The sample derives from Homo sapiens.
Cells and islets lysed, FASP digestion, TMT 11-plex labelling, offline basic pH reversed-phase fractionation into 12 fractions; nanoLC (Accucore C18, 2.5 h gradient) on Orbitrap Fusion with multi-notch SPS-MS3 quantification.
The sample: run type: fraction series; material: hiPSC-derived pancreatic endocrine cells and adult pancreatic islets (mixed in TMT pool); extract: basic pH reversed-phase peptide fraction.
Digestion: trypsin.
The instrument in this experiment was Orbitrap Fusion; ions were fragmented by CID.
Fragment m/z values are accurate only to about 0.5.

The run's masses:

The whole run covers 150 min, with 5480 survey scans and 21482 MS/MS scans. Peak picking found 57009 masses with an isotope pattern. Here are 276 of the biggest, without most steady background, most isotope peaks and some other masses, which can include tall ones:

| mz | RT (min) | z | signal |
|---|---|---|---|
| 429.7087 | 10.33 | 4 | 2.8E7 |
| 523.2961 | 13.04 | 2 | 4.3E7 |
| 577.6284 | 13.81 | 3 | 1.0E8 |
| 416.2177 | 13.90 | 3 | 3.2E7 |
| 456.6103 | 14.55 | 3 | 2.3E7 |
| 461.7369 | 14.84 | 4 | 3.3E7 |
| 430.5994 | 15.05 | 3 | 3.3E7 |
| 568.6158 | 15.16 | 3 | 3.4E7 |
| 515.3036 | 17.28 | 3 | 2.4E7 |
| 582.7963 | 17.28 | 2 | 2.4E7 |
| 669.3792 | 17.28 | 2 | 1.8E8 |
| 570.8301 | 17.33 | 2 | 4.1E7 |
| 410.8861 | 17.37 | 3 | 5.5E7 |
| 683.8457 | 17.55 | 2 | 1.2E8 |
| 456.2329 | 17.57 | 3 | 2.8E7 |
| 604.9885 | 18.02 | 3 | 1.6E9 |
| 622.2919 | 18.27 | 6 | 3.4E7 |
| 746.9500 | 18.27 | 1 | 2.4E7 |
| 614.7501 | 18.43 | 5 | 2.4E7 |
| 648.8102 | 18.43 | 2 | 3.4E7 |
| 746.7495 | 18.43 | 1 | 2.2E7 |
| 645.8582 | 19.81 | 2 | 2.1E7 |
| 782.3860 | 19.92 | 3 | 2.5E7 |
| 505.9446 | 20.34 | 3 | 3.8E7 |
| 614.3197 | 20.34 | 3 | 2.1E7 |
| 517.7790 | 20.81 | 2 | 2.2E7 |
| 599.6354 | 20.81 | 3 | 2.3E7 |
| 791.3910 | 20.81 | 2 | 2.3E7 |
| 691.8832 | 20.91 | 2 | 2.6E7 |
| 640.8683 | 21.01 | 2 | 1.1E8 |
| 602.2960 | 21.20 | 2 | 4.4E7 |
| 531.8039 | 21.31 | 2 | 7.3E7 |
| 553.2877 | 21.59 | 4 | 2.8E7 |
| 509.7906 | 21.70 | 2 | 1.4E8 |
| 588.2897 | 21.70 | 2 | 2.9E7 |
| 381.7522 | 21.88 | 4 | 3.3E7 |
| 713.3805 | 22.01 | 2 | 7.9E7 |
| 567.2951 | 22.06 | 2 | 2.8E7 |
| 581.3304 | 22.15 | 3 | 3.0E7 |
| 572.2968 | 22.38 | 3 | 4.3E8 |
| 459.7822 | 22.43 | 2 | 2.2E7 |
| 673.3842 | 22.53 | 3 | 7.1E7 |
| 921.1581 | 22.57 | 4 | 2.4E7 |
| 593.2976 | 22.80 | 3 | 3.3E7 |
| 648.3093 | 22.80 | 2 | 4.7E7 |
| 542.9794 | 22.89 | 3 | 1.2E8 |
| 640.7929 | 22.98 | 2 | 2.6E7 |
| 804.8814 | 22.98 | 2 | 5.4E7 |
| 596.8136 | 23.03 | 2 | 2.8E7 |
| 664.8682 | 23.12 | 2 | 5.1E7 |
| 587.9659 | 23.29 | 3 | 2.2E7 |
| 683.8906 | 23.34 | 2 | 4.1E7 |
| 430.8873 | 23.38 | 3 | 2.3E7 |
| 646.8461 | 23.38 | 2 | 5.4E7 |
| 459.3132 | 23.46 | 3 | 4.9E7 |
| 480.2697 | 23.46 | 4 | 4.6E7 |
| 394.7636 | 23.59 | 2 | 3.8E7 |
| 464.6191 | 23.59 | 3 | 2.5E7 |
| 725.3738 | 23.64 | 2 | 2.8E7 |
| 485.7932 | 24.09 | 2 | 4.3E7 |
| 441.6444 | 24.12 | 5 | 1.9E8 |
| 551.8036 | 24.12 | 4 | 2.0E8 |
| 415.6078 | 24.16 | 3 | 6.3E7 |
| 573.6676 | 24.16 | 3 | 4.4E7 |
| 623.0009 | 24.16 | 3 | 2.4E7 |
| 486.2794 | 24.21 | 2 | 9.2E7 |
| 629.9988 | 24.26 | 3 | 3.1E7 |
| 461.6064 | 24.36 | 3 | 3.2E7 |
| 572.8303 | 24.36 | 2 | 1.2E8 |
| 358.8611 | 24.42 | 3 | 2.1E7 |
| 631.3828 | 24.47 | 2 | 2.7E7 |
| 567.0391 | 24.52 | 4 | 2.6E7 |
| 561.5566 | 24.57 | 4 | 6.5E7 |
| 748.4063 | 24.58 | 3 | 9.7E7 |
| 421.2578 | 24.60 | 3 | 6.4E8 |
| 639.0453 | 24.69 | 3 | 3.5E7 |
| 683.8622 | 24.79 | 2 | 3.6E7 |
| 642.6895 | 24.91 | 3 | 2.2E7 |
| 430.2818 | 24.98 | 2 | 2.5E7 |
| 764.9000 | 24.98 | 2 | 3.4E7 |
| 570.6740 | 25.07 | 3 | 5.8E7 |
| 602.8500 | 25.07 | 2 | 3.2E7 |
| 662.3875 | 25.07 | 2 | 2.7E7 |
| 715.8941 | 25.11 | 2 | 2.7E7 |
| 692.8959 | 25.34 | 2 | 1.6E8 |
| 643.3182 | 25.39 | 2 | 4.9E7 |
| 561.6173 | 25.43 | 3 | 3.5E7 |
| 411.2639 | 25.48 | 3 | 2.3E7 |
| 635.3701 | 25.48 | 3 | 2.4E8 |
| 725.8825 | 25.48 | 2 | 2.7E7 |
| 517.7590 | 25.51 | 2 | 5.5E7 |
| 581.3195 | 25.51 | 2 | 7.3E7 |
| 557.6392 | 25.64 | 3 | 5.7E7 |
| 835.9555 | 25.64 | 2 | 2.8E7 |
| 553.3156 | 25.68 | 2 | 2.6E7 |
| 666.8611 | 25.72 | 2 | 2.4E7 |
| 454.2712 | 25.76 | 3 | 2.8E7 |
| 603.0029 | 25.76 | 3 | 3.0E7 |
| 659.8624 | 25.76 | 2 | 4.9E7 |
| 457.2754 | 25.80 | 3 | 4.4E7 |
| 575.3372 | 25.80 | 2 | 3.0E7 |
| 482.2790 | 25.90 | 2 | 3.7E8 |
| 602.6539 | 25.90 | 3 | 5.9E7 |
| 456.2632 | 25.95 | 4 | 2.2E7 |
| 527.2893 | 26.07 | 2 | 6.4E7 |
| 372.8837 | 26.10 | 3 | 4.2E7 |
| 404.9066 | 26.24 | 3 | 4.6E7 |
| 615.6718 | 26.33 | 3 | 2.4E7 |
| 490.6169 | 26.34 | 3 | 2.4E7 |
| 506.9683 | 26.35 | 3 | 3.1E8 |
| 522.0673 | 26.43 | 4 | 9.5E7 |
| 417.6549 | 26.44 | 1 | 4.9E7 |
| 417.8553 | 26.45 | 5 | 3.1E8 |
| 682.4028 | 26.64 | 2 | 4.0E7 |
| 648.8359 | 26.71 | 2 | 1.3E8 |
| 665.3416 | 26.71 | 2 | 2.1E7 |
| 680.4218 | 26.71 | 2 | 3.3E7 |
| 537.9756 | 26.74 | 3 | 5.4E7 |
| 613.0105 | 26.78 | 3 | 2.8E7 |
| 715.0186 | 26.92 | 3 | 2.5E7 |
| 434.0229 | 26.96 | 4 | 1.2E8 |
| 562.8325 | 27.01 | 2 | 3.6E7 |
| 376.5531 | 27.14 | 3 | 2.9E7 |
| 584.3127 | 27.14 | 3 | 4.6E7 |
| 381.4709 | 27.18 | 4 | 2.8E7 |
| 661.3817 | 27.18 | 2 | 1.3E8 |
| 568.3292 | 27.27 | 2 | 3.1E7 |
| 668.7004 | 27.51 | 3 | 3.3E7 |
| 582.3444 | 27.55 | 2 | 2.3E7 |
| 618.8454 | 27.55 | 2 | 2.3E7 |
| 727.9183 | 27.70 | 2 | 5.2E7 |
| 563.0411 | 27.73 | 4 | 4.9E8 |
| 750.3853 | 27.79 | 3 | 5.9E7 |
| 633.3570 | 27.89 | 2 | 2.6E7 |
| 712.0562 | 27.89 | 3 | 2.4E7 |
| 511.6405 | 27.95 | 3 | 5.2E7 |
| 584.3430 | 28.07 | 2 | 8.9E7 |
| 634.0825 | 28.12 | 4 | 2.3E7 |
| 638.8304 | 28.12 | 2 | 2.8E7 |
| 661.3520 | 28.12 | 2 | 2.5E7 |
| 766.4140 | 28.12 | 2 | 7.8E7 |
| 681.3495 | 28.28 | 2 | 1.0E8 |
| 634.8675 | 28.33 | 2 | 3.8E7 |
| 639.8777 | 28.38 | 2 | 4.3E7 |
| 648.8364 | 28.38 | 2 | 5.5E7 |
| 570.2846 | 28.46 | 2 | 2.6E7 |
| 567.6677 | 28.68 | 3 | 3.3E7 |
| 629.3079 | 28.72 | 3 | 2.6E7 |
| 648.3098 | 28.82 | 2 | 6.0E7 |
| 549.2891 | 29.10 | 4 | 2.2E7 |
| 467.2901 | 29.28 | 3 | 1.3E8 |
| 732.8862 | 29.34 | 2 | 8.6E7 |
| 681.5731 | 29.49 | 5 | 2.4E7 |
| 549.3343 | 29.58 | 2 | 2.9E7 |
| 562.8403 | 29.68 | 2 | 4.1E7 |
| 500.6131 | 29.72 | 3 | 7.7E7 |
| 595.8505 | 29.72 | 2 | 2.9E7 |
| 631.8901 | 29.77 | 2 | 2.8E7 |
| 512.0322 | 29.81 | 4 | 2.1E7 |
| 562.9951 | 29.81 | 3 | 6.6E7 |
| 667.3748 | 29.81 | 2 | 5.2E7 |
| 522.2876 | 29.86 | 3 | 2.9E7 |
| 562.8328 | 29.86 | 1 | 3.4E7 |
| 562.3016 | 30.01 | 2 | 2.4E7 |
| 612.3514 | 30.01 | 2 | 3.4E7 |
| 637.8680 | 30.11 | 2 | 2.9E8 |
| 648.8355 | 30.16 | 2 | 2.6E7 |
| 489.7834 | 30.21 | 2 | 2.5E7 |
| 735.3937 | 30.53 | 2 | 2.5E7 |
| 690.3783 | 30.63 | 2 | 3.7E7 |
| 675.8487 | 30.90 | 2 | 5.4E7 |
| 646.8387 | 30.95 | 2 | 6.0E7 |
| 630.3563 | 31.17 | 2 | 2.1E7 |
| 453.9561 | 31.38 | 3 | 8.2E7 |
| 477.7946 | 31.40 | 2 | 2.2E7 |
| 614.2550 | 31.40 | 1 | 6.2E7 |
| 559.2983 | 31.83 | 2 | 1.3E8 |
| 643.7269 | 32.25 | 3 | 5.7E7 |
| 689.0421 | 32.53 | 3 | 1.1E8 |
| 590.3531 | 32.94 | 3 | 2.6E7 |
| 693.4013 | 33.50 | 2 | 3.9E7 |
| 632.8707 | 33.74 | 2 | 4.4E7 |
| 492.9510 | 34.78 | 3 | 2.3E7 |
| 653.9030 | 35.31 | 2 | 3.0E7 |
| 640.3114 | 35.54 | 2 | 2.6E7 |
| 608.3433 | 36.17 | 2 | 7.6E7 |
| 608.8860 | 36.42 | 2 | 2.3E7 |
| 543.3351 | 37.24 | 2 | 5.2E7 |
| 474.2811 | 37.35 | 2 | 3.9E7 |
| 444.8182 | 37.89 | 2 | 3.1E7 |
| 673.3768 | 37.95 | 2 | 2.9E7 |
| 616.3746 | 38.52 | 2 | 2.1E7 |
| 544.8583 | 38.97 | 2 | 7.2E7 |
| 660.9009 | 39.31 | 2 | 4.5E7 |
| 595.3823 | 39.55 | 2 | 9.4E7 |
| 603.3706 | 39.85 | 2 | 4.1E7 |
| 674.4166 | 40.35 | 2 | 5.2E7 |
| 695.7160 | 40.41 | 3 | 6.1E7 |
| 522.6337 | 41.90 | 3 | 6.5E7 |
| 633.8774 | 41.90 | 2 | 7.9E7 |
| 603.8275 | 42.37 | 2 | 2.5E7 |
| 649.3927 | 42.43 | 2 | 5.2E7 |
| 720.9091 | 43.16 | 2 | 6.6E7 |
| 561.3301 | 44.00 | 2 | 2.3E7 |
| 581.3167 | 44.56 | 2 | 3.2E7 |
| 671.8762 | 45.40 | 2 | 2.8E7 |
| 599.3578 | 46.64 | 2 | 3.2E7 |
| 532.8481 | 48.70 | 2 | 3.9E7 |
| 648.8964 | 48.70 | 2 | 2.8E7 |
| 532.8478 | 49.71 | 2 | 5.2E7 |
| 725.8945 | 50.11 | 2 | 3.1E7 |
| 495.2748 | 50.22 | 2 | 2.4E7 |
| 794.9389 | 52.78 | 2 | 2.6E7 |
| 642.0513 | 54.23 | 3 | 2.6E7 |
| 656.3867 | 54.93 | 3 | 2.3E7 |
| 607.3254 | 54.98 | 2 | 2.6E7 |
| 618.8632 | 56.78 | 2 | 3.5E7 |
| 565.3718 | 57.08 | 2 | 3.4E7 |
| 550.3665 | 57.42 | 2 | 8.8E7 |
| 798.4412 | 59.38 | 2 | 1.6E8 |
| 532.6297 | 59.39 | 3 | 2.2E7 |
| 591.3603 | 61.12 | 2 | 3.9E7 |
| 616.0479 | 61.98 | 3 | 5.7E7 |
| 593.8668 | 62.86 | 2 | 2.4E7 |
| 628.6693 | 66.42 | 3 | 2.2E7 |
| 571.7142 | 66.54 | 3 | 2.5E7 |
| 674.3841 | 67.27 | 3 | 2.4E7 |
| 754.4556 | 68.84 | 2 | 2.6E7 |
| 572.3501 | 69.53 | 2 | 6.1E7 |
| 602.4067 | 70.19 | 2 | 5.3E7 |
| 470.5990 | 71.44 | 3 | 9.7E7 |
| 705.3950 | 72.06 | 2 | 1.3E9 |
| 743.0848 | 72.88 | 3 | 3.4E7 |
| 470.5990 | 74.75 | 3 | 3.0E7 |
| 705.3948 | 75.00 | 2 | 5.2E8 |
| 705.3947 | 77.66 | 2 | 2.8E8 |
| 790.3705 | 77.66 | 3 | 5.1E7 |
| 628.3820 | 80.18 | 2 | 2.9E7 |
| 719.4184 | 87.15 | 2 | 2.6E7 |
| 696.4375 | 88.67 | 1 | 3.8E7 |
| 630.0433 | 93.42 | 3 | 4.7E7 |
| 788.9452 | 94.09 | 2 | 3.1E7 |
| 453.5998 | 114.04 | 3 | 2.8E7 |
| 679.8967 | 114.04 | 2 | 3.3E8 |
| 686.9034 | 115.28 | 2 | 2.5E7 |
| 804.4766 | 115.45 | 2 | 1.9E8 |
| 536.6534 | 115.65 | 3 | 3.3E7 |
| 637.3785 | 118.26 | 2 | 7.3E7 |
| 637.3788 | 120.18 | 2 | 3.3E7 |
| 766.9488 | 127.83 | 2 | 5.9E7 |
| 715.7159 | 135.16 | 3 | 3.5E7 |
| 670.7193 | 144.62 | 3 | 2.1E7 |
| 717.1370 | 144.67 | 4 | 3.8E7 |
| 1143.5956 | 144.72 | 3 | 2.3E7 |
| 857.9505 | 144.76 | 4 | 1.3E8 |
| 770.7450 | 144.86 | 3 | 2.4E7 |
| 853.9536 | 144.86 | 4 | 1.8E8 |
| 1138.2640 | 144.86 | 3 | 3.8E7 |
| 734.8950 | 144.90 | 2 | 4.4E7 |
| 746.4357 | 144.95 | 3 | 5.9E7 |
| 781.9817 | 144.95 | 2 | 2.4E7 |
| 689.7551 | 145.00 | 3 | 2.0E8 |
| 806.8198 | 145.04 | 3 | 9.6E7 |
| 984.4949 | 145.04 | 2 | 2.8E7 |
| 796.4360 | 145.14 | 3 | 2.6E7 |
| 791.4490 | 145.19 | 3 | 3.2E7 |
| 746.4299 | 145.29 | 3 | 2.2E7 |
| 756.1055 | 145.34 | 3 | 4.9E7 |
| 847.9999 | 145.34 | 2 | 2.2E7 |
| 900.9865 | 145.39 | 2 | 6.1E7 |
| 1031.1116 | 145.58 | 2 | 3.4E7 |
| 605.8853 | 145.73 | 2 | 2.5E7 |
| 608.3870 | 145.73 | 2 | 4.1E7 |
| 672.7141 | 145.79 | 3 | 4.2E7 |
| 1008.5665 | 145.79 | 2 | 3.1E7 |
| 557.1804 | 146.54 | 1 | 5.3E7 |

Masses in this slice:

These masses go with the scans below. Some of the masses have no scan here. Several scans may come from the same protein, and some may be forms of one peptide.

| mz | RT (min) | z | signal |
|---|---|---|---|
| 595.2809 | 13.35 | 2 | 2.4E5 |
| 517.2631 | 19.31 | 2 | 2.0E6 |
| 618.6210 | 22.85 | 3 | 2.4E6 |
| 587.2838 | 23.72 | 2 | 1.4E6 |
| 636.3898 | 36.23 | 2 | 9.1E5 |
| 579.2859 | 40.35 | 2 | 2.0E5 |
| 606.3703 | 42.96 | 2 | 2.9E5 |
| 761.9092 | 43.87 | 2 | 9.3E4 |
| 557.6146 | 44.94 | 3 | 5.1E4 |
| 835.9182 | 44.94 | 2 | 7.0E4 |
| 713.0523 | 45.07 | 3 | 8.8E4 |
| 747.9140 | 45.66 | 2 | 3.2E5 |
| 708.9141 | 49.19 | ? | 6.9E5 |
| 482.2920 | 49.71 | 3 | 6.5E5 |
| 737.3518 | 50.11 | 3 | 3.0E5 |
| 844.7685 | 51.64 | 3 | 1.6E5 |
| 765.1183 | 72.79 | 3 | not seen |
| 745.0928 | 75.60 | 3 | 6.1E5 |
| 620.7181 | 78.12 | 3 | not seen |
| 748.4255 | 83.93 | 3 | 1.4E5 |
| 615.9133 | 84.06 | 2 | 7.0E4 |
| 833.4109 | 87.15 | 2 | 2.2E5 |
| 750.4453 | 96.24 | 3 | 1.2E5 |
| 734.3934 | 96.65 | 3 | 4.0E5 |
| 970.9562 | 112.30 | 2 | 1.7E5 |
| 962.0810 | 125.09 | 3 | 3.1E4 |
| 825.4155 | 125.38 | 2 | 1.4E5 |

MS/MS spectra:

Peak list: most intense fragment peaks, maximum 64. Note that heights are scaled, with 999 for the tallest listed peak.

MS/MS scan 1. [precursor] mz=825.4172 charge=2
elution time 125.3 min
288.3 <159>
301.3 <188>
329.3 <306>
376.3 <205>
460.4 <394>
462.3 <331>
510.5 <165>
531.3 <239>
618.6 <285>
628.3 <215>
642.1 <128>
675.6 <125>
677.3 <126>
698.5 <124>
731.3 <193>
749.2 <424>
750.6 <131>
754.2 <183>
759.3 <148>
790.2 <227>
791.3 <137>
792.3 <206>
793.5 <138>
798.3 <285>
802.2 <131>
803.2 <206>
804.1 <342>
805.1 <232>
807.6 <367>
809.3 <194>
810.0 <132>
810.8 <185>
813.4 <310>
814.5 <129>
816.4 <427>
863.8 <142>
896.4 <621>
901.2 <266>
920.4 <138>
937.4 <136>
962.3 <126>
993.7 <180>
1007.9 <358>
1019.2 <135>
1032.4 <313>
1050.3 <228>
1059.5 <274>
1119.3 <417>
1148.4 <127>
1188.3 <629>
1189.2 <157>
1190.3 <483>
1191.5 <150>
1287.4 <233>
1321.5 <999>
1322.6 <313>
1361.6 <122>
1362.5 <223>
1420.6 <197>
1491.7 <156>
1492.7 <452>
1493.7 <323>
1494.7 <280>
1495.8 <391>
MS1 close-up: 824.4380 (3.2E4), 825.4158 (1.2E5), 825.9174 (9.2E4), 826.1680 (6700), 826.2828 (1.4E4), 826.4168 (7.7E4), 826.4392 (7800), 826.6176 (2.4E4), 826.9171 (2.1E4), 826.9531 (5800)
Hits:
#1 [+229.1629]-VMASMFYEVSTR	99%
Peak assignments: 301.3 = a_1; 329.3 = b_1; 460.4 = b_2; 462.3 = y_4; 531.3 = b_3; 731.3 = b_5-H2O; 749.2 = b_5; 754.2 = y_6; 816.4 = precursor-H2O++; 896.4 = b_6; 901.2 = y_7; 1032.4 = y_8; 1059.5 = b_7; 1119.3 = y_9; 1190.3 = y_10; 1321.5 = y_11; 1322.6 = y_11 isotope

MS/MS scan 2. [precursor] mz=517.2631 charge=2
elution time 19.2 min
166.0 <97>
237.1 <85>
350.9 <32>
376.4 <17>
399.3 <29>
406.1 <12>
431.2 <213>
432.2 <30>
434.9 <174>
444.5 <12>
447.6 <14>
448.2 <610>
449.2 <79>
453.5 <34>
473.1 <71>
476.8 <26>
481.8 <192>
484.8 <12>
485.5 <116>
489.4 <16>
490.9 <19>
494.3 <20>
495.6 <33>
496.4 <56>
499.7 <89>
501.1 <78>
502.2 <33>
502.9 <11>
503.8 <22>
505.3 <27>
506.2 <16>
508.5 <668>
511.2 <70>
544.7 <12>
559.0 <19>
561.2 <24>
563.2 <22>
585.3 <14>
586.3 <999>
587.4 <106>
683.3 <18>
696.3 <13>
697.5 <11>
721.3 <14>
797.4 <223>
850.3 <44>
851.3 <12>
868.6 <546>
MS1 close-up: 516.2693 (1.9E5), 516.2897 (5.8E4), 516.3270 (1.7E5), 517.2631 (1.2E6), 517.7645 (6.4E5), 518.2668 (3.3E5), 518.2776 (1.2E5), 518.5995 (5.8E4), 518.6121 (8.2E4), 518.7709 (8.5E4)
Hits:
#1 [+229.1629]-QDLPNAM[+15.9949]	99%
Peak assignments: 166.0 = y_1; 237.1 = y_2; 431.2 = y_4-NH3; 432.2 = y_4-NH3 isotope; 448.2 = y_4; 449.2 = y_4 isotope; 508.5 = precursor-H2O++; 561.2 = y_5; 586.3 = b_3; 587.4 = b_3 isotope; 683.3 = b_4; 797.4 = b_5; 868.6 = b_6

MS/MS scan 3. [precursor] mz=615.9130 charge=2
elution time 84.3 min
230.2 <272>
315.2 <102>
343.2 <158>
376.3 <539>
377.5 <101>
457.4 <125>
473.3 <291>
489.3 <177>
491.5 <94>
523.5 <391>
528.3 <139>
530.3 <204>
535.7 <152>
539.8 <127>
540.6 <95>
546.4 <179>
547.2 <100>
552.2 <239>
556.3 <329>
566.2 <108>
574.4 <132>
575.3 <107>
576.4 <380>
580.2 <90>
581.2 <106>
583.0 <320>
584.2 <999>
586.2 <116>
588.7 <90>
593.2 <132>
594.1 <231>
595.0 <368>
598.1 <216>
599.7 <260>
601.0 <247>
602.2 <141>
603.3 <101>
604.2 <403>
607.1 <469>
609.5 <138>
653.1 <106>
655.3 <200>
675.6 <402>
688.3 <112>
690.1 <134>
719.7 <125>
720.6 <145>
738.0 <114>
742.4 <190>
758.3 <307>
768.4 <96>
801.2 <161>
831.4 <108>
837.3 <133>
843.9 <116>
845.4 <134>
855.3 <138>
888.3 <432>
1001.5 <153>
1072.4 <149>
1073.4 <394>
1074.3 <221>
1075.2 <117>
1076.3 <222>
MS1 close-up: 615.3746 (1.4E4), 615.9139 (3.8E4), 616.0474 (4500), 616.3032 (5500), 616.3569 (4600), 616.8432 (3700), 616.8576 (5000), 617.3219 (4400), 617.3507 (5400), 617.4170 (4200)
Hits:
#1 [+229.1629]-LGGVVSIK[+229.1629]	99%
Peak assignments: 315.2 = a_1; 343.2 = b_1; 376.3 = y_1; 377.5 = y_1 isotope; 457.4 = b_3; 489.3 = y_2; 556.3 = b_4; 576.4 = y_3; 607.1 = precursor-H2O++; 655.3 = b_5; 675.6 = y_4; 742.4 = b_6; 831.4 = y_6; 888.3 = y_7

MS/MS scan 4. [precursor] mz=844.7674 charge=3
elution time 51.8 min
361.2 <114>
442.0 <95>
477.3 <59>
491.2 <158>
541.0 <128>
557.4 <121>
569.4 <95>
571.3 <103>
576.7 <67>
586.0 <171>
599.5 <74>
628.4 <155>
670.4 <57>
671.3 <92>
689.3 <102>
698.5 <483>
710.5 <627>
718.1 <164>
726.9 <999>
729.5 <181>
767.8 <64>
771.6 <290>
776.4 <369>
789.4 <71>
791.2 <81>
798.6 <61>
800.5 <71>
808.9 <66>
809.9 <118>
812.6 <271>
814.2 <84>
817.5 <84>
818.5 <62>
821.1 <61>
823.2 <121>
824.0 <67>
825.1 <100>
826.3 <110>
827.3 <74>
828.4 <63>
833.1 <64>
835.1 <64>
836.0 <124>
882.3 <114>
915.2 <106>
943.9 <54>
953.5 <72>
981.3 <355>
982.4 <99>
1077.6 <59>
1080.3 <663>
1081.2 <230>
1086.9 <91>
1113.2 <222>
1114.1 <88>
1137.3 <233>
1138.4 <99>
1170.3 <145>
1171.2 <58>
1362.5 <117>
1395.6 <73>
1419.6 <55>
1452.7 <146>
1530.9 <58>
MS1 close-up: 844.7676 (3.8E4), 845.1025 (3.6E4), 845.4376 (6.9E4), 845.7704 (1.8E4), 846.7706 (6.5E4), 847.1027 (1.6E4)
Hits:
#1 [+229.1629]-TGPP[+15.9949]GP[+15.9949]GGVVGPQGPTGETGPIGER	50%
#2 [+229.1629]-TGP[+15.9949]P[+15.9949]GPGGVVGPQGPTGETGPIGER	20%
Peak assignments for the first candidate: 361.2 = y_3; 491.2 = b_9++; 557.4 = y_11++; 569.4 = b_11++; 571.3 = y_5; 576.7 = y_12-H2O++; 586.0 = y_12++; 628.4 = y_6; 689.3 = y_14-H2O++; 698.5 = y_14++; 710.5 = b_14++; 726.9 = y_15++; 776.4 = y_16++; 800.5 = b_16-H2O++; 825.1 = b_7; 826.3 = y_17++; 882.3 = b_8; 915.2 = y_9; 943.9 = b_19-H2O++; 981.3 = b_9 or b_20++; 1077.6 = b_22-H2O++; 1080.3 = b_10; 1081.2 = b_10 isotope; 1086.9 = b_22++; 1113.2 = y_11; 1114.1 = y_11 isotope; 1137.3 = b_11; 1138.4 = b_11 isotope; 1170.3 = y_12; 1171.2 = y_12 isotope; 1362.5 = b_13; 1395.6 = y_14; 1419.6 = b_14; 1452.7 = y_15

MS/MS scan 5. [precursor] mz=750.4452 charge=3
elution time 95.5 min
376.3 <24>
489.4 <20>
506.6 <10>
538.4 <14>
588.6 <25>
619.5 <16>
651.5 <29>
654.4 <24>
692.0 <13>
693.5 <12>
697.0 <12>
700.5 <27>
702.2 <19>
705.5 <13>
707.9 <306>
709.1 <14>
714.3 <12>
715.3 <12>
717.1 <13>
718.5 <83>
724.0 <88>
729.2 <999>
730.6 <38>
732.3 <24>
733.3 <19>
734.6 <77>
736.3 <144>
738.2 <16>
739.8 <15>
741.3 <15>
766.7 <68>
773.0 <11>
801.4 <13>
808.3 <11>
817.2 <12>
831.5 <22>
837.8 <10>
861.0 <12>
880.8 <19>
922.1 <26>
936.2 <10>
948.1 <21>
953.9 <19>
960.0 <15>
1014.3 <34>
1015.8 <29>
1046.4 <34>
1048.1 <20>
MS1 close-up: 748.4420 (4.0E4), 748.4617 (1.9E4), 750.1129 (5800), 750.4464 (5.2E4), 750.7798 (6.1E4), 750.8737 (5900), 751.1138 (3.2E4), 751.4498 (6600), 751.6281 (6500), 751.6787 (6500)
Hits:
#1 [+229.1629]-ILM[+15.9949]DK[+229.1629]PEM[+15.9949]NVVLK[+229.1629]	90%
Peak assignments: 376.3 = y_1; 588.6 = y_3; 651.5 = b_7++; 700.5 = b_4-H2O; 718.5 = b_4; 766.7 = y_9++; 831.5 = b_10++

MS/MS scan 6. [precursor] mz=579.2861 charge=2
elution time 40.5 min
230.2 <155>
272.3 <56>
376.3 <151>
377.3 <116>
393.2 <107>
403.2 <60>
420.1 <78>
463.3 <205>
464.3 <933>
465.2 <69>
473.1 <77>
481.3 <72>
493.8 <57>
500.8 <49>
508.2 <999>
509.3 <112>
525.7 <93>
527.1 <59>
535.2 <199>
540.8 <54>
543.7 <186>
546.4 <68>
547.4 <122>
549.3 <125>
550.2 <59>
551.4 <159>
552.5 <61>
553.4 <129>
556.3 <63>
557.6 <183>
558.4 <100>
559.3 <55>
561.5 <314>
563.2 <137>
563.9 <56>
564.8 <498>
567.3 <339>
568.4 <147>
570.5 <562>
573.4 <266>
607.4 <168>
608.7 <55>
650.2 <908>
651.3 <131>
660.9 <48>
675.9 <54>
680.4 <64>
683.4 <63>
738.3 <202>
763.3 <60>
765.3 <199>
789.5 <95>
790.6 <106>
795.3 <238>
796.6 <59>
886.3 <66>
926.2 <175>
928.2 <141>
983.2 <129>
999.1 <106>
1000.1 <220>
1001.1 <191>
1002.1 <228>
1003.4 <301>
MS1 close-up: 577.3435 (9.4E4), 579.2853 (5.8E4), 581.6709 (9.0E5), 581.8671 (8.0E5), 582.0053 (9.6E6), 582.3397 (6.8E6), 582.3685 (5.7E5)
Hits:
#1 [+229.1629]-YDVMGMGR	99%
Peak assignments: 393.2 = b_1; 403.2 = y_4-NH3; 420.1 = y_4; 508.2 = b_2; 509.3 = b_2 isotope; 551.4 = y_5; 552.5 = y_5 isotope; 570.5 = precursor-H2O++; 607.4 = b_3; 650.2 = y_6; 651.3 = y_6 isotope; 738.3 = b_4; 765.3 = y_7; 795.3 = b_5; 926.2 = b_6

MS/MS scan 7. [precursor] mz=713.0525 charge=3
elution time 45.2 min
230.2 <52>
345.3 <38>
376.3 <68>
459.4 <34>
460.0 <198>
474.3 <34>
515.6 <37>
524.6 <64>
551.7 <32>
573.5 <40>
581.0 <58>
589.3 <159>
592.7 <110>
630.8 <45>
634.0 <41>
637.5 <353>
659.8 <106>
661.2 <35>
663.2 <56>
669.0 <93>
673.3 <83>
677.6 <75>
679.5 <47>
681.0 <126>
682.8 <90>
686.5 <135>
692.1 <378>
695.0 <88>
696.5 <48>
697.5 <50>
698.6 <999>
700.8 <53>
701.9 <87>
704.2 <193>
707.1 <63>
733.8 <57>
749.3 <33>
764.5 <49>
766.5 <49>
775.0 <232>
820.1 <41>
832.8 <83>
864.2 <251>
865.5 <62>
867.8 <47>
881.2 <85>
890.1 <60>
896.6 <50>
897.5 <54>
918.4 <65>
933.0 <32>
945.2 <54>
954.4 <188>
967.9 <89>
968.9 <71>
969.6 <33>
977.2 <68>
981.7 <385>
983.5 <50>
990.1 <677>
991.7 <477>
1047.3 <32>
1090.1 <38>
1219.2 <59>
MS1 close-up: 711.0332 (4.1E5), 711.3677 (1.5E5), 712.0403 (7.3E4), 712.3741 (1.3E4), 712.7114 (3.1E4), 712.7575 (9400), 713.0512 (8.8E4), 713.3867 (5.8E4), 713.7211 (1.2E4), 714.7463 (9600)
Hits:
#1 [+229.1629]-DEDC[+57.0215]DLLEGQK[+229.1629]K[+229.1629]	99%
Peak assignments: 345.3 = b_1; 376.3 = y_1; 460.0 = y_4++; 474.3 = b_2; 581.0 = y_6++; 589.3 = b_3; 637.5 = y_7++; 695.0 = y_8++; 749.3 = b_4; 775.0 = y_9++; 832.8 = y_10++; 864.2 = b_5; 881.2 = b_11++

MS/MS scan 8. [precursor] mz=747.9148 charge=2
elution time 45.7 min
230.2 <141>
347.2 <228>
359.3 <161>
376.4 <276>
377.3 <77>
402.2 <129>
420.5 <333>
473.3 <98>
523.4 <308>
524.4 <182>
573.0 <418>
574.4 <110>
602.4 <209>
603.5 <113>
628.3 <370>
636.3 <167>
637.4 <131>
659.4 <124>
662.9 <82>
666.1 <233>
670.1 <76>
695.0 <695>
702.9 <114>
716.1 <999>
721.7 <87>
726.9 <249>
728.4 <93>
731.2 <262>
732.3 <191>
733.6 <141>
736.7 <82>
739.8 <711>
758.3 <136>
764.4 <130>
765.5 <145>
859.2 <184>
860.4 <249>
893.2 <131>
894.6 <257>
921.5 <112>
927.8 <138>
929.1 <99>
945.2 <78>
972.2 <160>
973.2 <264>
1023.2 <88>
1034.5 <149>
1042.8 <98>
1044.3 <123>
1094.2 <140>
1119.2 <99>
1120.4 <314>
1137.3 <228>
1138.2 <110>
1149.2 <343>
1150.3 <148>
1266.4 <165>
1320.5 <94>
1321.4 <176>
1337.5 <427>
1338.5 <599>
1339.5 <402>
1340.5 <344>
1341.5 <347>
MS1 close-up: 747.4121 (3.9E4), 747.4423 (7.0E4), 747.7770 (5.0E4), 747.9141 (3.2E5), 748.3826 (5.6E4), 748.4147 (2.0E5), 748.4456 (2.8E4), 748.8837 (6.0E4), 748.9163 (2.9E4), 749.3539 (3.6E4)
Hits:
#1 [+229.1629]-ENEEQLFK[+229.1629]	99%
Peak assignments: 359.3 = b_1; 376.4 = y_1; 377.3 = y_1 isotope; 473.3 = b_2; 523.4 = y_2; 574.4 = a_3; 602.4 = b_3; 636.3 = y_3; 731.2 = b_4; 739.8 = precursor-NH3++; 764.4 = y_4

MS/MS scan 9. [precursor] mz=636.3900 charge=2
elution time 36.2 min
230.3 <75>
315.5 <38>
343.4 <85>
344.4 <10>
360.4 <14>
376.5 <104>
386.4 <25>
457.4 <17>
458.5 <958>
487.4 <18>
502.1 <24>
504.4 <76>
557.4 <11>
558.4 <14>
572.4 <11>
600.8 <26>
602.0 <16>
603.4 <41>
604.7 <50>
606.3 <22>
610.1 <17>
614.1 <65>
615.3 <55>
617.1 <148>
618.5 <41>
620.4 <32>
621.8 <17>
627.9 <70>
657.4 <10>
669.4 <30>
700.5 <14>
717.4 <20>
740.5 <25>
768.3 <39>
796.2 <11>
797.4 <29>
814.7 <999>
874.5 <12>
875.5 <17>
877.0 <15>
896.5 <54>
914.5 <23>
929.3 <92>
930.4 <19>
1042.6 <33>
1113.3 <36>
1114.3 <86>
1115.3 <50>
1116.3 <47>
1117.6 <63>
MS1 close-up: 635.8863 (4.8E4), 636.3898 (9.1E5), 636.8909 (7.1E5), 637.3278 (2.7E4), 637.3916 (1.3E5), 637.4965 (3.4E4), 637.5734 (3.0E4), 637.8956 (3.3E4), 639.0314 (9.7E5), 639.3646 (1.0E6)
Hits:
#1 [+229.1629]-LDPNVQK[+229.1629]	99%
Peak assignments: 315.5 = a_1; 343.4 = b_1; 376.5 = y_1; 458.5 = b_2; 504.4 = y_2; 603.4 = y_3; 669.4 = b_4; 740.5 = a_5; 768.3 = b_5; 797.4 = y_5-NH3; 814.7 = y_5; 896.5 = b_6; 929.3 = y_6; 930.4 = y_6 isotope

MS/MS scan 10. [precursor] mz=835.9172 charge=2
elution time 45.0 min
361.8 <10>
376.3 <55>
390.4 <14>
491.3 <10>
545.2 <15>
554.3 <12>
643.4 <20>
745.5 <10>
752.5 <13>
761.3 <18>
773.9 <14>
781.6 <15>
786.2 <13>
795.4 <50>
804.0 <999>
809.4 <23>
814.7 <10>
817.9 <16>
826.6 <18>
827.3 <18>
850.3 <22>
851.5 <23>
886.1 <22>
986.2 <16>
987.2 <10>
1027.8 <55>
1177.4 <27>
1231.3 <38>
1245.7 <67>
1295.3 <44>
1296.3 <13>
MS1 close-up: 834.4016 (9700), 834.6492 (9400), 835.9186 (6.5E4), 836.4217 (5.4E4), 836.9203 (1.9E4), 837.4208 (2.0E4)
Hits:
#1 [+229.1629]-WENC[+57.0215]M[+15.9949]TIDK[+229.1629]	90%
Peak assignments: 376.3 = y_1; 1295.3 = b_8; 1296.3 = b_8 isotope

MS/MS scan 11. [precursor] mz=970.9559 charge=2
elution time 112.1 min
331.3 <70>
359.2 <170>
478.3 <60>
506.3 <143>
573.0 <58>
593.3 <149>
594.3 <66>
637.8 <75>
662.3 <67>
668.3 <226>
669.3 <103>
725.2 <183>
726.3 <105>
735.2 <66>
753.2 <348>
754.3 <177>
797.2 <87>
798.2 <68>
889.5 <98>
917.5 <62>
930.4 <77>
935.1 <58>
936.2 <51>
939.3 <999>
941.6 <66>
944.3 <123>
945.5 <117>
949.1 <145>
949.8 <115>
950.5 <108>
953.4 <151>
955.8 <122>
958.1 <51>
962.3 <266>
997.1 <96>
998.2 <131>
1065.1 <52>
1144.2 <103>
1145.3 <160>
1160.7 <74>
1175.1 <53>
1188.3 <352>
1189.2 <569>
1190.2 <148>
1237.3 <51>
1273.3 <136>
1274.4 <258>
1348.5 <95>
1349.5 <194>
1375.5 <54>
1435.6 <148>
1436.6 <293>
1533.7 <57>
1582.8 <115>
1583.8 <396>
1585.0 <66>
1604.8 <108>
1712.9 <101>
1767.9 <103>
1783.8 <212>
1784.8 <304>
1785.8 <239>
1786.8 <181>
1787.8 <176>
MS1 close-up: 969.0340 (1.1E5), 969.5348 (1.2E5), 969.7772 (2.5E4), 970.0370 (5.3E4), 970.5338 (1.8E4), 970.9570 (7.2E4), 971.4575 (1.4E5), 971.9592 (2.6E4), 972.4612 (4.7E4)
Hits:
#1 [+229.1629]-EFSC[+57.0215]PFFETSAAYR	99%
Peak assignments: 331.3 = a_1; 359.2 = b_1; 478.3 = a_2; 506.3 = b_2; 593.3 = b_3; 594.3 = b_3 isotope; 668.3 = y_6; 669.3 = y_6 isotope; 725.2 = a_4; 735.2 = b_4-H2O; 753.2 = b_4; 754.3 = b_4 isotope; 797.2 = y_7; 944.3 = y_8; 1144.2 = b_7; 1188.3 = y_10; 1273.3 = b_8; 1348.5 = y_11; 1435.6 = y_12; 1582.8 = y_13

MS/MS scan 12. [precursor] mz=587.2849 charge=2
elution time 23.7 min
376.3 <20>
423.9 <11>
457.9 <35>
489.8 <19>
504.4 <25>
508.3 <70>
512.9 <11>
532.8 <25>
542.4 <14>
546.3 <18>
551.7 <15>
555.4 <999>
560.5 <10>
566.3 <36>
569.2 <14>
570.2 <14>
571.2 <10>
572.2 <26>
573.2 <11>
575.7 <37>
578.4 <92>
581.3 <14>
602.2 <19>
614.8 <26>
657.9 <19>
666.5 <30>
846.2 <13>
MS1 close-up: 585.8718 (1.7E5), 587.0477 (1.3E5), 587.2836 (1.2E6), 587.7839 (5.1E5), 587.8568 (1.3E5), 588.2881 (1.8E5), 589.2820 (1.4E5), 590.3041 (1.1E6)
Hits:
#1 [+229.1629]-YDVM[+15.9949]GMGR	30%
#2 [+229.1629]-YDVMGM[+15.9949]GR	25%
Peak assignments for the first candidate: 508.3 = b_2; 578.4 = precursor-H2O++; 666.5 = y_6

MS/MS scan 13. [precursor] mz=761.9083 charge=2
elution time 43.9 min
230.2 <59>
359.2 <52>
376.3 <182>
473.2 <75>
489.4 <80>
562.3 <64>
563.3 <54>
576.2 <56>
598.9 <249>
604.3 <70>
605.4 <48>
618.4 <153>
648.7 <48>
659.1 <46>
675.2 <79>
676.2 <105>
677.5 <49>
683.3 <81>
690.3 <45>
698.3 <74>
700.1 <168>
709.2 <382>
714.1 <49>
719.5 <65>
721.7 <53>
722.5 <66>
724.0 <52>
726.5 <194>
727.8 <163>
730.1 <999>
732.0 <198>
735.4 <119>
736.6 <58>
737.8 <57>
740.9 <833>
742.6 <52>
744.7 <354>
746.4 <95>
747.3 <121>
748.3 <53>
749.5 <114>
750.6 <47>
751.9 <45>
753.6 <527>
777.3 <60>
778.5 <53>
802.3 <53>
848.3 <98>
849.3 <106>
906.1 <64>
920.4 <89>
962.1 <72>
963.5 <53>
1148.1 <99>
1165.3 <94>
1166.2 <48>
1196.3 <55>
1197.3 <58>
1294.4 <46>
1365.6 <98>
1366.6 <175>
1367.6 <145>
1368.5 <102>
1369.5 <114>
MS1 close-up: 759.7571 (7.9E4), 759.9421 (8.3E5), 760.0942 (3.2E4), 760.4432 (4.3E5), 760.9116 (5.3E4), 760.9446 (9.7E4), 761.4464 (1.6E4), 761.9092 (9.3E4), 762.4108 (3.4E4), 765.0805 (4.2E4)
Hits:
#1 [+229.1629]-ENMAATNWK[+229.1629]	90%
Peak assignments: 376.3 = y_1; 473.2 = b_2; 562.3 = y_2; 576.2 = a_3; 604.3 = b_3; 675.2 = b_4; 676.2 = y_3; 746.4 = b_5; 777.3 = y_4; 848.3 = y_5

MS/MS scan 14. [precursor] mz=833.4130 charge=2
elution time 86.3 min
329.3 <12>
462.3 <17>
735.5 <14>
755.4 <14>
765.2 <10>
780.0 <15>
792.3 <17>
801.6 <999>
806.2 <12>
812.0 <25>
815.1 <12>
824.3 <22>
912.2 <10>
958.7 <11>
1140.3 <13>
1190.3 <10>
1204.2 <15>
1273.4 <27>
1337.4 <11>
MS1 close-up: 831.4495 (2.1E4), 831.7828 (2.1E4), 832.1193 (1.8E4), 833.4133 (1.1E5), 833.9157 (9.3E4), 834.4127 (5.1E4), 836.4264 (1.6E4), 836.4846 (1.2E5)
Hits:
#1 [+229.1629]-VM[+15.9949]ASMFYEVSTR	70%
#2 [+229.1629]-VMASM[+15.9949]FYEVSTR	20%
Peak assignments for the first candidate: 765.2 = b_5; 824.3 = precursor-H2O++

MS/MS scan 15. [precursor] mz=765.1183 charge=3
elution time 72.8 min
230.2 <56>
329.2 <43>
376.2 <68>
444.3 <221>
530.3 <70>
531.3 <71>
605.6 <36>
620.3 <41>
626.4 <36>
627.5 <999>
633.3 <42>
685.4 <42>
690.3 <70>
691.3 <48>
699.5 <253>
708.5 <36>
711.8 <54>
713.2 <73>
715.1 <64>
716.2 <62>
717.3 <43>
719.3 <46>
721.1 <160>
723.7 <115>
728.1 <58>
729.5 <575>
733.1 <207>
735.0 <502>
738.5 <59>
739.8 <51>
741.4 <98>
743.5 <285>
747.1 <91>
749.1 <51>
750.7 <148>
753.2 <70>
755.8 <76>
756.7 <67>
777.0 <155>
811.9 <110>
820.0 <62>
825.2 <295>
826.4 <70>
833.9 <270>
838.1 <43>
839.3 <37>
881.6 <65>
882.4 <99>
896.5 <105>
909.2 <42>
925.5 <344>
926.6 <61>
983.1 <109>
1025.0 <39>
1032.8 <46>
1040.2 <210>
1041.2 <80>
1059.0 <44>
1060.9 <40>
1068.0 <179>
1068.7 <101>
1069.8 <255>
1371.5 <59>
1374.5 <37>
Hits:
#1 [+229.1629]-VDSPLPSDK[+229.1629]APTPPGK[+229.1629]	99%
Peak assignments: 329.2 = b_1; 376.2 = y_1; 444.3 = b_2; 530.3 = y_3; 531.3 = b_3; 627.5 = y_8++ or y_4; 699.5 = b_9++; 735.0 = b_10++; 741.4 = b_5; 777.0 = y_11++; 833.9 = b_12++ or y_12++; 882.4 = b_13++ or y_13++; 896.5 = y_7; 925.5 = b_7 or y_14++; 983.1 = y_15++

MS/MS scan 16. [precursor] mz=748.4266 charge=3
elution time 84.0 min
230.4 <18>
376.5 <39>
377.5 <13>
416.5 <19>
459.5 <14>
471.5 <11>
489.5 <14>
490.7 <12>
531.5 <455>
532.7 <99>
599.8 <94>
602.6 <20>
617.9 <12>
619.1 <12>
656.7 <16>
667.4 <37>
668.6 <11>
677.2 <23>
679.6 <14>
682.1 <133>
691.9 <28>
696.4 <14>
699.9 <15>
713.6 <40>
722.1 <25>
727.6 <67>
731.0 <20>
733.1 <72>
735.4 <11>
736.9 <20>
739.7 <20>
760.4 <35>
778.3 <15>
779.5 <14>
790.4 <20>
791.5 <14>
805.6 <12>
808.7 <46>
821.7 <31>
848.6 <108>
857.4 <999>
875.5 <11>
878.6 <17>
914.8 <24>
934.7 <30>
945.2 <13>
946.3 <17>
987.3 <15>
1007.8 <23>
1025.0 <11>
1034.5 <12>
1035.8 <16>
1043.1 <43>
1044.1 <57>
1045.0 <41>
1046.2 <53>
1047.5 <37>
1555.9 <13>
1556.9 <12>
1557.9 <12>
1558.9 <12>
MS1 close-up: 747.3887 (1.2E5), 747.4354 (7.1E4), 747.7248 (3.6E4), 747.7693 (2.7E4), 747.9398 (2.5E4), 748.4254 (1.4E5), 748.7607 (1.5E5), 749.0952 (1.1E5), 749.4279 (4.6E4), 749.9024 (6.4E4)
Hits:
#1 [+229.1629]-WDPPK[+229.1629]DNGGSEILK[+229.1629]	99%
Peak assignments: 376.5 = y_1; 377.5 = y_1 isotope; 531.5 = b_2; 599.8 = b_6++; 602.6 = y_3; 760.4 = y_10++; 808.7 = y_11++; 821.7 = b_11++; 857.4 = y_12++; 934.7 = b_13++

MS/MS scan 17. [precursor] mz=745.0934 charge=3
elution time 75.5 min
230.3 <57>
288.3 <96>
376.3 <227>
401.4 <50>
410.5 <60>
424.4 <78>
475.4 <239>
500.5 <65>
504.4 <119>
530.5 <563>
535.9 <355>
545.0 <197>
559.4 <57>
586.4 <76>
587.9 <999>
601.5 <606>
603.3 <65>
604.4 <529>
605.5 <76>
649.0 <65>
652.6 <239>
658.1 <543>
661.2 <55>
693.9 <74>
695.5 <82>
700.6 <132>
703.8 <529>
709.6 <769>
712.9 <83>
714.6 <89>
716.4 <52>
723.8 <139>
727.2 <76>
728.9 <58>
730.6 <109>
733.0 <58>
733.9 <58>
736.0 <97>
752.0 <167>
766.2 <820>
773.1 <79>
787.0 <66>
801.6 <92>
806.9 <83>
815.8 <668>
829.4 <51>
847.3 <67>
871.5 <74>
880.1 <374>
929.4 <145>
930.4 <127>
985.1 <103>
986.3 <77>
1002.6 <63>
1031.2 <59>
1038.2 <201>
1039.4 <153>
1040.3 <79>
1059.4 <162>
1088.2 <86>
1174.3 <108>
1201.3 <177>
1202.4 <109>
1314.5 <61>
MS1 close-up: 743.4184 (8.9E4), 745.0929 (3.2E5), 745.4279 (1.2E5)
Hits:
#1 [+229.1629]-K[+229.1629]PYPDDENLVEVK[+229.1629]	99%
Peak assignments: 376.3 = y_1; 424.4 = b_3++; 475.4 = y_2; 530.5 = y_7++ or b_5++; 559.4 = a_1; 586.4 = y_3-H2O; 587.9 = y_8++ or b_6++; 604.4 = y_3; 605.5 = y_3 isotope; 652.6 = b_7++; 693.9 = y_10++; 700.6 = b_8-H2O++; 703.8 = y_4; 709.6 = b_8++; 766.2 = b_9++; 806.9 = b_10-H2O++ or b_10-NH3++; 815.8 = b_10++; 880.1 = b_11++; 929.4 = b_12++

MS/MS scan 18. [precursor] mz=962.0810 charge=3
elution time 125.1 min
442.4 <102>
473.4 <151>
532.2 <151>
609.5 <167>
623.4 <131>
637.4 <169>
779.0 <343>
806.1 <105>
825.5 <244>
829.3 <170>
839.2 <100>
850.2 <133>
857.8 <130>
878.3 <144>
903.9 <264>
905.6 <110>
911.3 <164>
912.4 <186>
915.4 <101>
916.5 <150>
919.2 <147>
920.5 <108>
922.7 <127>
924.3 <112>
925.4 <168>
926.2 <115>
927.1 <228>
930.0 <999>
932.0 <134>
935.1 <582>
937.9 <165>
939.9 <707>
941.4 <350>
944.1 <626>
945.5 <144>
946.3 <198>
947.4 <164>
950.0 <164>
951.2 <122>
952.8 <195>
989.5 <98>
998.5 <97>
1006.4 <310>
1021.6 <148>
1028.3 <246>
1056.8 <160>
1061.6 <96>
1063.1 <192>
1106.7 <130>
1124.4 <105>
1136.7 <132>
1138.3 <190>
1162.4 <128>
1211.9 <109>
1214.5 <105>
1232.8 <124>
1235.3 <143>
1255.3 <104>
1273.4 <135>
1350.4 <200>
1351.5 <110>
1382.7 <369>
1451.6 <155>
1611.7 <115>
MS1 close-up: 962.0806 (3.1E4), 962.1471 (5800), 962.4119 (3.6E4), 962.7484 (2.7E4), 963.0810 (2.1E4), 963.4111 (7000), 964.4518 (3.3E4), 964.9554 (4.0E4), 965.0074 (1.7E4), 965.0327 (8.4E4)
Hits:
#1 [+229.1629]-C[+57.0215]HMGYQGPLC[+57.0215]TDC[+57.0215]MDGYFSSLR	99%
Peak assignments: 532.2 = b_7++; 637.4 = b_9++; 806.1 = y_13++; 825.5 = b_12++; 829.3 = y_7; 878.3 = b_5; 905.6 = b_13++; 911.3 = y_15++; 939.9 = y_16++; 944.1 = y_8; 1006.4 = b_6; 1028.3 = b_15++; 1056.8 = b_16++; 1138.3 = b_17++; 1211.9 = b_18++; 1235.3 = y_10; 1273.4 = b_9; 1350.4 = y_11; 1351.5 = y_11 isotope; 1451.6 = y_12; 1611.7 = y_13

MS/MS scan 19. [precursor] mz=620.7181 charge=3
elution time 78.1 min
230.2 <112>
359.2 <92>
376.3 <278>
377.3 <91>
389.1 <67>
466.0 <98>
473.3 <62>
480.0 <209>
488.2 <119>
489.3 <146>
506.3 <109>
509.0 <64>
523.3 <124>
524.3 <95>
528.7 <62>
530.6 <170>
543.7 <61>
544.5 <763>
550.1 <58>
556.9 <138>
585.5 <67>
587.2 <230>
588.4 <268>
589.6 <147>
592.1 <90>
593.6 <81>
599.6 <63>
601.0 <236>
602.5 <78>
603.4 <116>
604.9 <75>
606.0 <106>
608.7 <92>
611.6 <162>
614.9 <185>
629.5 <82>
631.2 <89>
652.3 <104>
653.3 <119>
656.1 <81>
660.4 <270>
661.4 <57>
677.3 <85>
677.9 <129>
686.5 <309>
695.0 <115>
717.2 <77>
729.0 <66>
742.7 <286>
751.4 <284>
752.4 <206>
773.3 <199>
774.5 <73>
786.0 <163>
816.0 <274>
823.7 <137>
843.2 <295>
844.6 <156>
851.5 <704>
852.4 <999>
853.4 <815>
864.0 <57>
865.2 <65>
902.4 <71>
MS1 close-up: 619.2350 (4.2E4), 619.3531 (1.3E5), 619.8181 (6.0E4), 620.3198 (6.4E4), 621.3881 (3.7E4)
Hits:
#1 [+229.1629]-EIK[+229.1629]EEIGNLK[+229.1629]	99%
Peak assignments: 359.2 = b_1 or y_1-NH3; 376.3 = y_1; 377.3 = y_1 isotope; 480.0 = b_4++; 489.3 = y_2; 544.5 = b_5++; 601.0 = b_6++; 603.4 = y_3; 614.9 = precursor-H2O+++; 629.5 = b_7++; 660.4 = y_4; 661.4 = y_4 isotope; 686.5 = b_8++; 695.0 = y_8++; 751.4 = y_9++; 773.3 = y_5; 902.4 = y_6

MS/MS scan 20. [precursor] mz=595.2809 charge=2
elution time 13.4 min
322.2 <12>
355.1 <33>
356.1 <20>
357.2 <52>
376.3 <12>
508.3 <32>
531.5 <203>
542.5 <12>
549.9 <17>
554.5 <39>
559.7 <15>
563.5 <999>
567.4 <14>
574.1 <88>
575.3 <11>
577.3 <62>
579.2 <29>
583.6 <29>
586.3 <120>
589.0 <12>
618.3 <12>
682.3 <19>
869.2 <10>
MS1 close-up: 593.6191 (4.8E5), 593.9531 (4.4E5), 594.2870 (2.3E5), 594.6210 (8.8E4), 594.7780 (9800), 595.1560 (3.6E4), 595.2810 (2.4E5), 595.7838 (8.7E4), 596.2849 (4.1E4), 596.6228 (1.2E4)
Hits:
#1 [+229.1629]-YDVM[+15.9949]GM[+15.9949]GR	90%
Peak assignments: 508.3 = b_2; 579.2 = a_3; 586.3 = precursor-H2O++

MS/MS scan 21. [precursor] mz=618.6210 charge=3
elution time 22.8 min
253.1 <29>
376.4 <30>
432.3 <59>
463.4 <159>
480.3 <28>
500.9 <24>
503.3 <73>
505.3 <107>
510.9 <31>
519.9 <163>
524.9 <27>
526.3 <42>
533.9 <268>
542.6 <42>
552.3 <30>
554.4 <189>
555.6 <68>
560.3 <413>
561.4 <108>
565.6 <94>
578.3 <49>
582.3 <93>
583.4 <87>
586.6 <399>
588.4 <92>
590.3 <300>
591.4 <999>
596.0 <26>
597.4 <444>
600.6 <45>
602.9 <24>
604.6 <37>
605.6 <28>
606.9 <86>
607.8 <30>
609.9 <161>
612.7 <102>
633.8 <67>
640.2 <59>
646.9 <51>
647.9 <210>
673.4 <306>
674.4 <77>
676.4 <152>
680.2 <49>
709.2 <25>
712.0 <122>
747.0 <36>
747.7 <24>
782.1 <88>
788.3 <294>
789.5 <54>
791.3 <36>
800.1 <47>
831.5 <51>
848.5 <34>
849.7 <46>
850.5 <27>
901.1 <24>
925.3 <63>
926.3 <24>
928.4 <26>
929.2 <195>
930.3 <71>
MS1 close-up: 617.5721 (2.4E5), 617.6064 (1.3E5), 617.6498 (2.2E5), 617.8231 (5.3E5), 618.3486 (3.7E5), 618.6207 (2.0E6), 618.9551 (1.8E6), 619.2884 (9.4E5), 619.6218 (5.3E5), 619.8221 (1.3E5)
Hits:
#1 [+229.1629]-SYC[+57.0215]C[+57.0215]EHDLGAASVR	99%
Peak assignments: 432.3 = y_4; 463.4 = y_9++; 480.3 = b_2; 503.3 = y_5; 533.9 = b_6++; 560.3 = y_6; 561.4 = y_6 isotope; 582.3 = b_7-H2O++; 591.4 = b_7++; 612.7 = precursor-H2O+++; 640.2 = b_3; 647.9 = b_8++; 673.4 = y_7; 674.4 = y_7 isotope; 676.4 = b_9++; 712.0 = b_10++; 788.3 = y_8; 789.5 = y_8 isotope; 929.2 = b_5; 930.3 = b_5 isotope

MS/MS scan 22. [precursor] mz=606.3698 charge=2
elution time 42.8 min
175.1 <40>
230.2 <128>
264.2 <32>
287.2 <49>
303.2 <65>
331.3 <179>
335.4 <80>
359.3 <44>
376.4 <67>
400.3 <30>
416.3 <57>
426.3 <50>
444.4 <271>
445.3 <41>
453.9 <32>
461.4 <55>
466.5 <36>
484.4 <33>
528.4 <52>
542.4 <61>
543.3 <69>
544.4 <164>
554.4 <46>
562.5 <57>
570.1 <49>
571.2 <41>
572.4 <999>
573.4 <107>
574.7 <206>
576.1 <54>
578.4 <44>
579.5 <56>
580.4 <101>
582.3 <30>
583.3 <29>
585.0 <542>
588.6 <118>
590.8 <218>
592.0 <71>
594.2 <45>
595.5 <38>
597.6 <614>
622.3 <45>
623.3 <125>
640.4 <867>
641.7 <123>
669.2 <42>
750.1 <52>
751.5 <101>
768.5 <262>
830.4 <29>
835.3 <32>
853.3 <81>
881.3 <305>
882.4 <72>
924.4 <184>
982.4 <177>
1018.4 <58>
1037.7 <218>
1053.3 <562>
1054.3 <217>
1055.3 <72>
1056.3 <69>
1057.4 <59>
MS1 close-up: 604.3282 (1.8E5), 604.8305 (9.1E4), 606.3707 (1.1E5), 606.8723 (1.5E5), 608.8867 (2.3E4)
Hits:
#1 [+229.1629]-TLQPPSALR	99%
Peak assignments: 175.1 = y_1; 303.2 = a_1; 331.3 = b_1; 359.3 = y_3; 416.3 = a_2; 426.3 = b_2-H2O; 444.4 = b_2; 445.3 = b_2 isotope; 543.3 = y_5; 544.4 = a_3; 554.4 = b_3-H2O; 572.4 = b_3; 573.4 = b_3 isotope; 597.6 = precursor-H2O++; 622.3 = y_6-H2O; 623.3 = y_6-NH3; 640.4 = y_6; 751.5 = y_7-NH3; 768.5 = y_7; 853.3 = b_6; 881.3 = y_8; 882.4 = y_8 isotope; 924.4 = b_7; 1037.7 = b_8

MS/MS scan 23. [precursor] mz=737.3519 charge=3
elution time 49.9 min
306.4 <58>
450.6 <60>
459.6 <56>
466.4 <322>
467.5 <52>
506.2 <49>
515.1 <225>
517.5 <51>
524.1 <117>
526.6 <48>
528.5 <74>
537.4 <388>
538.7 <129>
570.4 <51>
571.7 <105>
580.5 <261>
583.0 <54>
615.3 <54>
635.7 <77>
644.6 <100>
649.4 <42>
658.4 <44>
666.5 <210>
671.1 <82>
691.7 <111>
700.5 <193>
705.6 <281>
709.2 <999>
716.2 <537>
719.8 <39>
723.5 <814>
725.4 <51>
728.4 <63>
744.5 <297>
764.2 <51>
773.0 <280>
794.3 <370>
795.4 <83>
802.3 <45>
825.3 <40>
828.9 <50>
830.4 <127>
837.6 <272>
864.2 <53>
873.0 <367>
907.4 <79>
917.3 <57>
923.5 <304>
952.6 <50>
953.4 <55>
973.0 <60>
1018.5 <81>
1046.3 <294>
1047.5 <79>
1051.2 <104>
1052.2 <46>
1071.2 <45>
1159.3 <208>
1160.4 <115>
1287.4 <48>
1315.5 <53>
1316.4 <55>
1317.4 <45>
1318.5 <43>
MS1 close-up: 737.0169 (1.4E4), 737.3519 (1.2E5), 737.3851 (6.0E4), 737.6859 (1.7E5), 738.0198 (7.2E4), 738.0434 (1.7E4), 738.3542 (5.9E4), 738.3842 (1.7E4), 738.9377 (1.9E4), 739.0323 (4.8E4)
Hits:
#1 [+229.1629]-ALNSTNSELQEAGEAC[+57.0215]MR	99%
Peak assignments: 466.4 = y_3; 467.5 = y_3 isotope; 528.5 = b_3; 537.4 = y_4; 571.7 = b_9-H2O++ or b_9-NH3++; 580.5 = b_9++; 583.0 = y_10++; 615.3 = b_4; 644.6 = b_10++; 666.5 = y_5; 709.2 = b_11++; 716.2 = b_5; 723.5 = y_6; 744.5 = b_12++; 773.0 = b_13++; 794.3 = y_7; 795.4 = y_7 isotope; 830.4 = b_6; 837.6 = b_14++; 873.0 = b_15++; 917.3 = b_7; 923.5 = y_8; 1018.5 = b_17++ or a_8; 1046.3 = b_8; 1047.5 = b_8 isotope; 1051.2 = y_9; 1052.2 = y_9 isotope; 1287.4 = b_10

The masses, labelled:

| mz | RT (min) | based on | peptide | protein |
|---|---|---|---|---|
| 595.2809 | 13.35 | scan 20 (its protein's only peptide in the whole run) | [+229.1629]-YDVM[+15.9949]GM[+15.9949]GR | GPATCH8 (rests on one peptide) |
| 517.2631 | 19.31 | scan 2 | [+229.1629]-QDLPNAM[+15.9949] | ARF1 (or a close relative) |
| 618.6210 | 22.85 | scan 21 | [+229.1629]-SYC[+57.0215]C[+57.0215]EHDLGAASVR | NSD2 |
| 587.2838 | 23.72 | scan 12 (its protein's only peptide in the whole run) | [+229.1629]-YDVM[+15.9949]GMGR (only a guess) | GPATCH8, if the peptide is right (rests on one peptide) |
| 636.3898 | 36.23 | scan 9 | [+229.1629]-LDPNVQK[+229.1629] | CDC73 |
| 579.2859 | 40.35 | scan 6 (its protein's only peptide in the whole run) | [+229.1629]-YDVMGMGR | GPATCH8 (rests on one peptide) |
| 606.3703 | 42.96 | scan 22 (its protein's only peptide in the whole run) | [+229.1629]-TLQPPSALR | VGF (rests on one peptide) |
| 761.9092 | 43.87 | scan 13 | [+229.1629]-ENMAATNWK[+229.1629] | TRRAP |
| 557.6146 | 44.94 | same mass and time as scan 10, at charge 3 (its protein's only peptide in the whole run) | [+229.1629]-WENC[+57.0215]M[+15.9949]TIDK[+229.1629] | FUCA2 (rests on one peptide) |
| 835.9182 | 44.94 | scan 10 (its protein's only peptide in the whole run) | [+229.1629]-WENC[+57.0215]M[+15.9949]TIDK[+229.1629] | FUCA2 (rests on one peptide) |
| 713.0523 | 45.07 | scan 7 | [+229.1629]-DEDC[+57.0215]DLLEGQK[+229.1629]K[+229.1629] | ODR4 |
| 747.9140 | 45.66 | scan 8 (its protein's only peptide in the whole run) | [+229.1629]-ENEEQLFK[+229.1629] | PLEKHM2 (rests on one peptide) |
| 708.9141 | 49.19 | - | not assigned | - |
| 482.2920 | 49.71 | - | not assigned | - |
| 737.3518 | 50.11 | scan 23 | [+229.1629]-ALNSTNSELQEAGEAC[+57.0215]MR | TRRAP |
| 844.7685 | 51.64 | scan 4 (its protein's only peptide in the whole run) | [+229.1629]-TGPP[+15.9949]GP[+15.9949]GGVVGPQGPTGETGPIGER (uncertain) | COL11A1, if the peptide is right (rests on one peptide) |
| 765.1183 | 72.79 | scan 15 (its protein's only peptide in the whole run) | [+229.1629]-VDSPLPSDK[+229.1629]APTPPGK[+229.1629] | TMEM115 (rests on one peptide) |
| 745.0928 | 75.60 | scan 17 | [+229.1629]-K[+229.1629]PYPDDENLVEVK[+229.1629] | NPEPPS (or a close relative) |
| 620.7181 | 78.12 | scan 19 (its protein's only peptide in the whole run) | [+229.1629]-EIK[+229.1629]EEIGNLK[+229.1629] | L1TD1 (rests on one peptide) |
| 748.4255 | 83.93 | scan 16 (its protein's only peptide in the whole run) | [+229.1629]-WDPPK[+229.1629]DNGGSEILK[+229.1629] | FNDC3B (rests on one peptide) |
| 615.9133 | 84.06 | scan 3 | [+229.1629]-LGGVVSIK[+229.1629] | TRRAP |
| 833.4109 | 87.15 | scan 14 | [+229.1629]-VM[+15.9949]ASMFYEVSTR (site uncertain) | CAD |
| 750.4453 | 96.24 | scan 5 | [+229.1629]-ILM[+15.9949]DK[+229.1629]PEM[+15.9949]NVVLK[+229.1629] | NPEPPS |
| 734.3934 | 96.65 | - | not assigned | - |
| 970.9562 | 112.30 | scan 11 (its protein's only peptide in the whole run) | [+229.1629]-EFSC[+57.0215]PFFETSAAYR | RIT1 (rests on one peptide) |
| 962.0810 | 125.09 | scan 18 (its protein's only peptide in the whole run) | [+229.1629]-C[+57.0215]HMGYQGPLC[+57.0215]TDC[+57.0215]MDGYFSSLR | CRELD2 (rests on one peptide) |
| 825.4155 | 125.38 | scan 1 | [+229.1629]-VMASMFYEVSTR | CAD |

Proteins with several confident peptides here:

- Scans 3, 13 and 23: 3 peptides of Transformation/transcription domain-associated protein (TRRAP, Q9Y4A5). These scans cover residues 1158-1165, 1393-1410 and 1683-1691 of its 3859 residues.
- Scans 5 and 17: 2 peptides of Puromycin-sensitive aminopeptidase (NPEPPS, P55786). These scans cover residues 222-234 and 559-571 of its 919 residues. 1 of the peptides could also come from a close relative.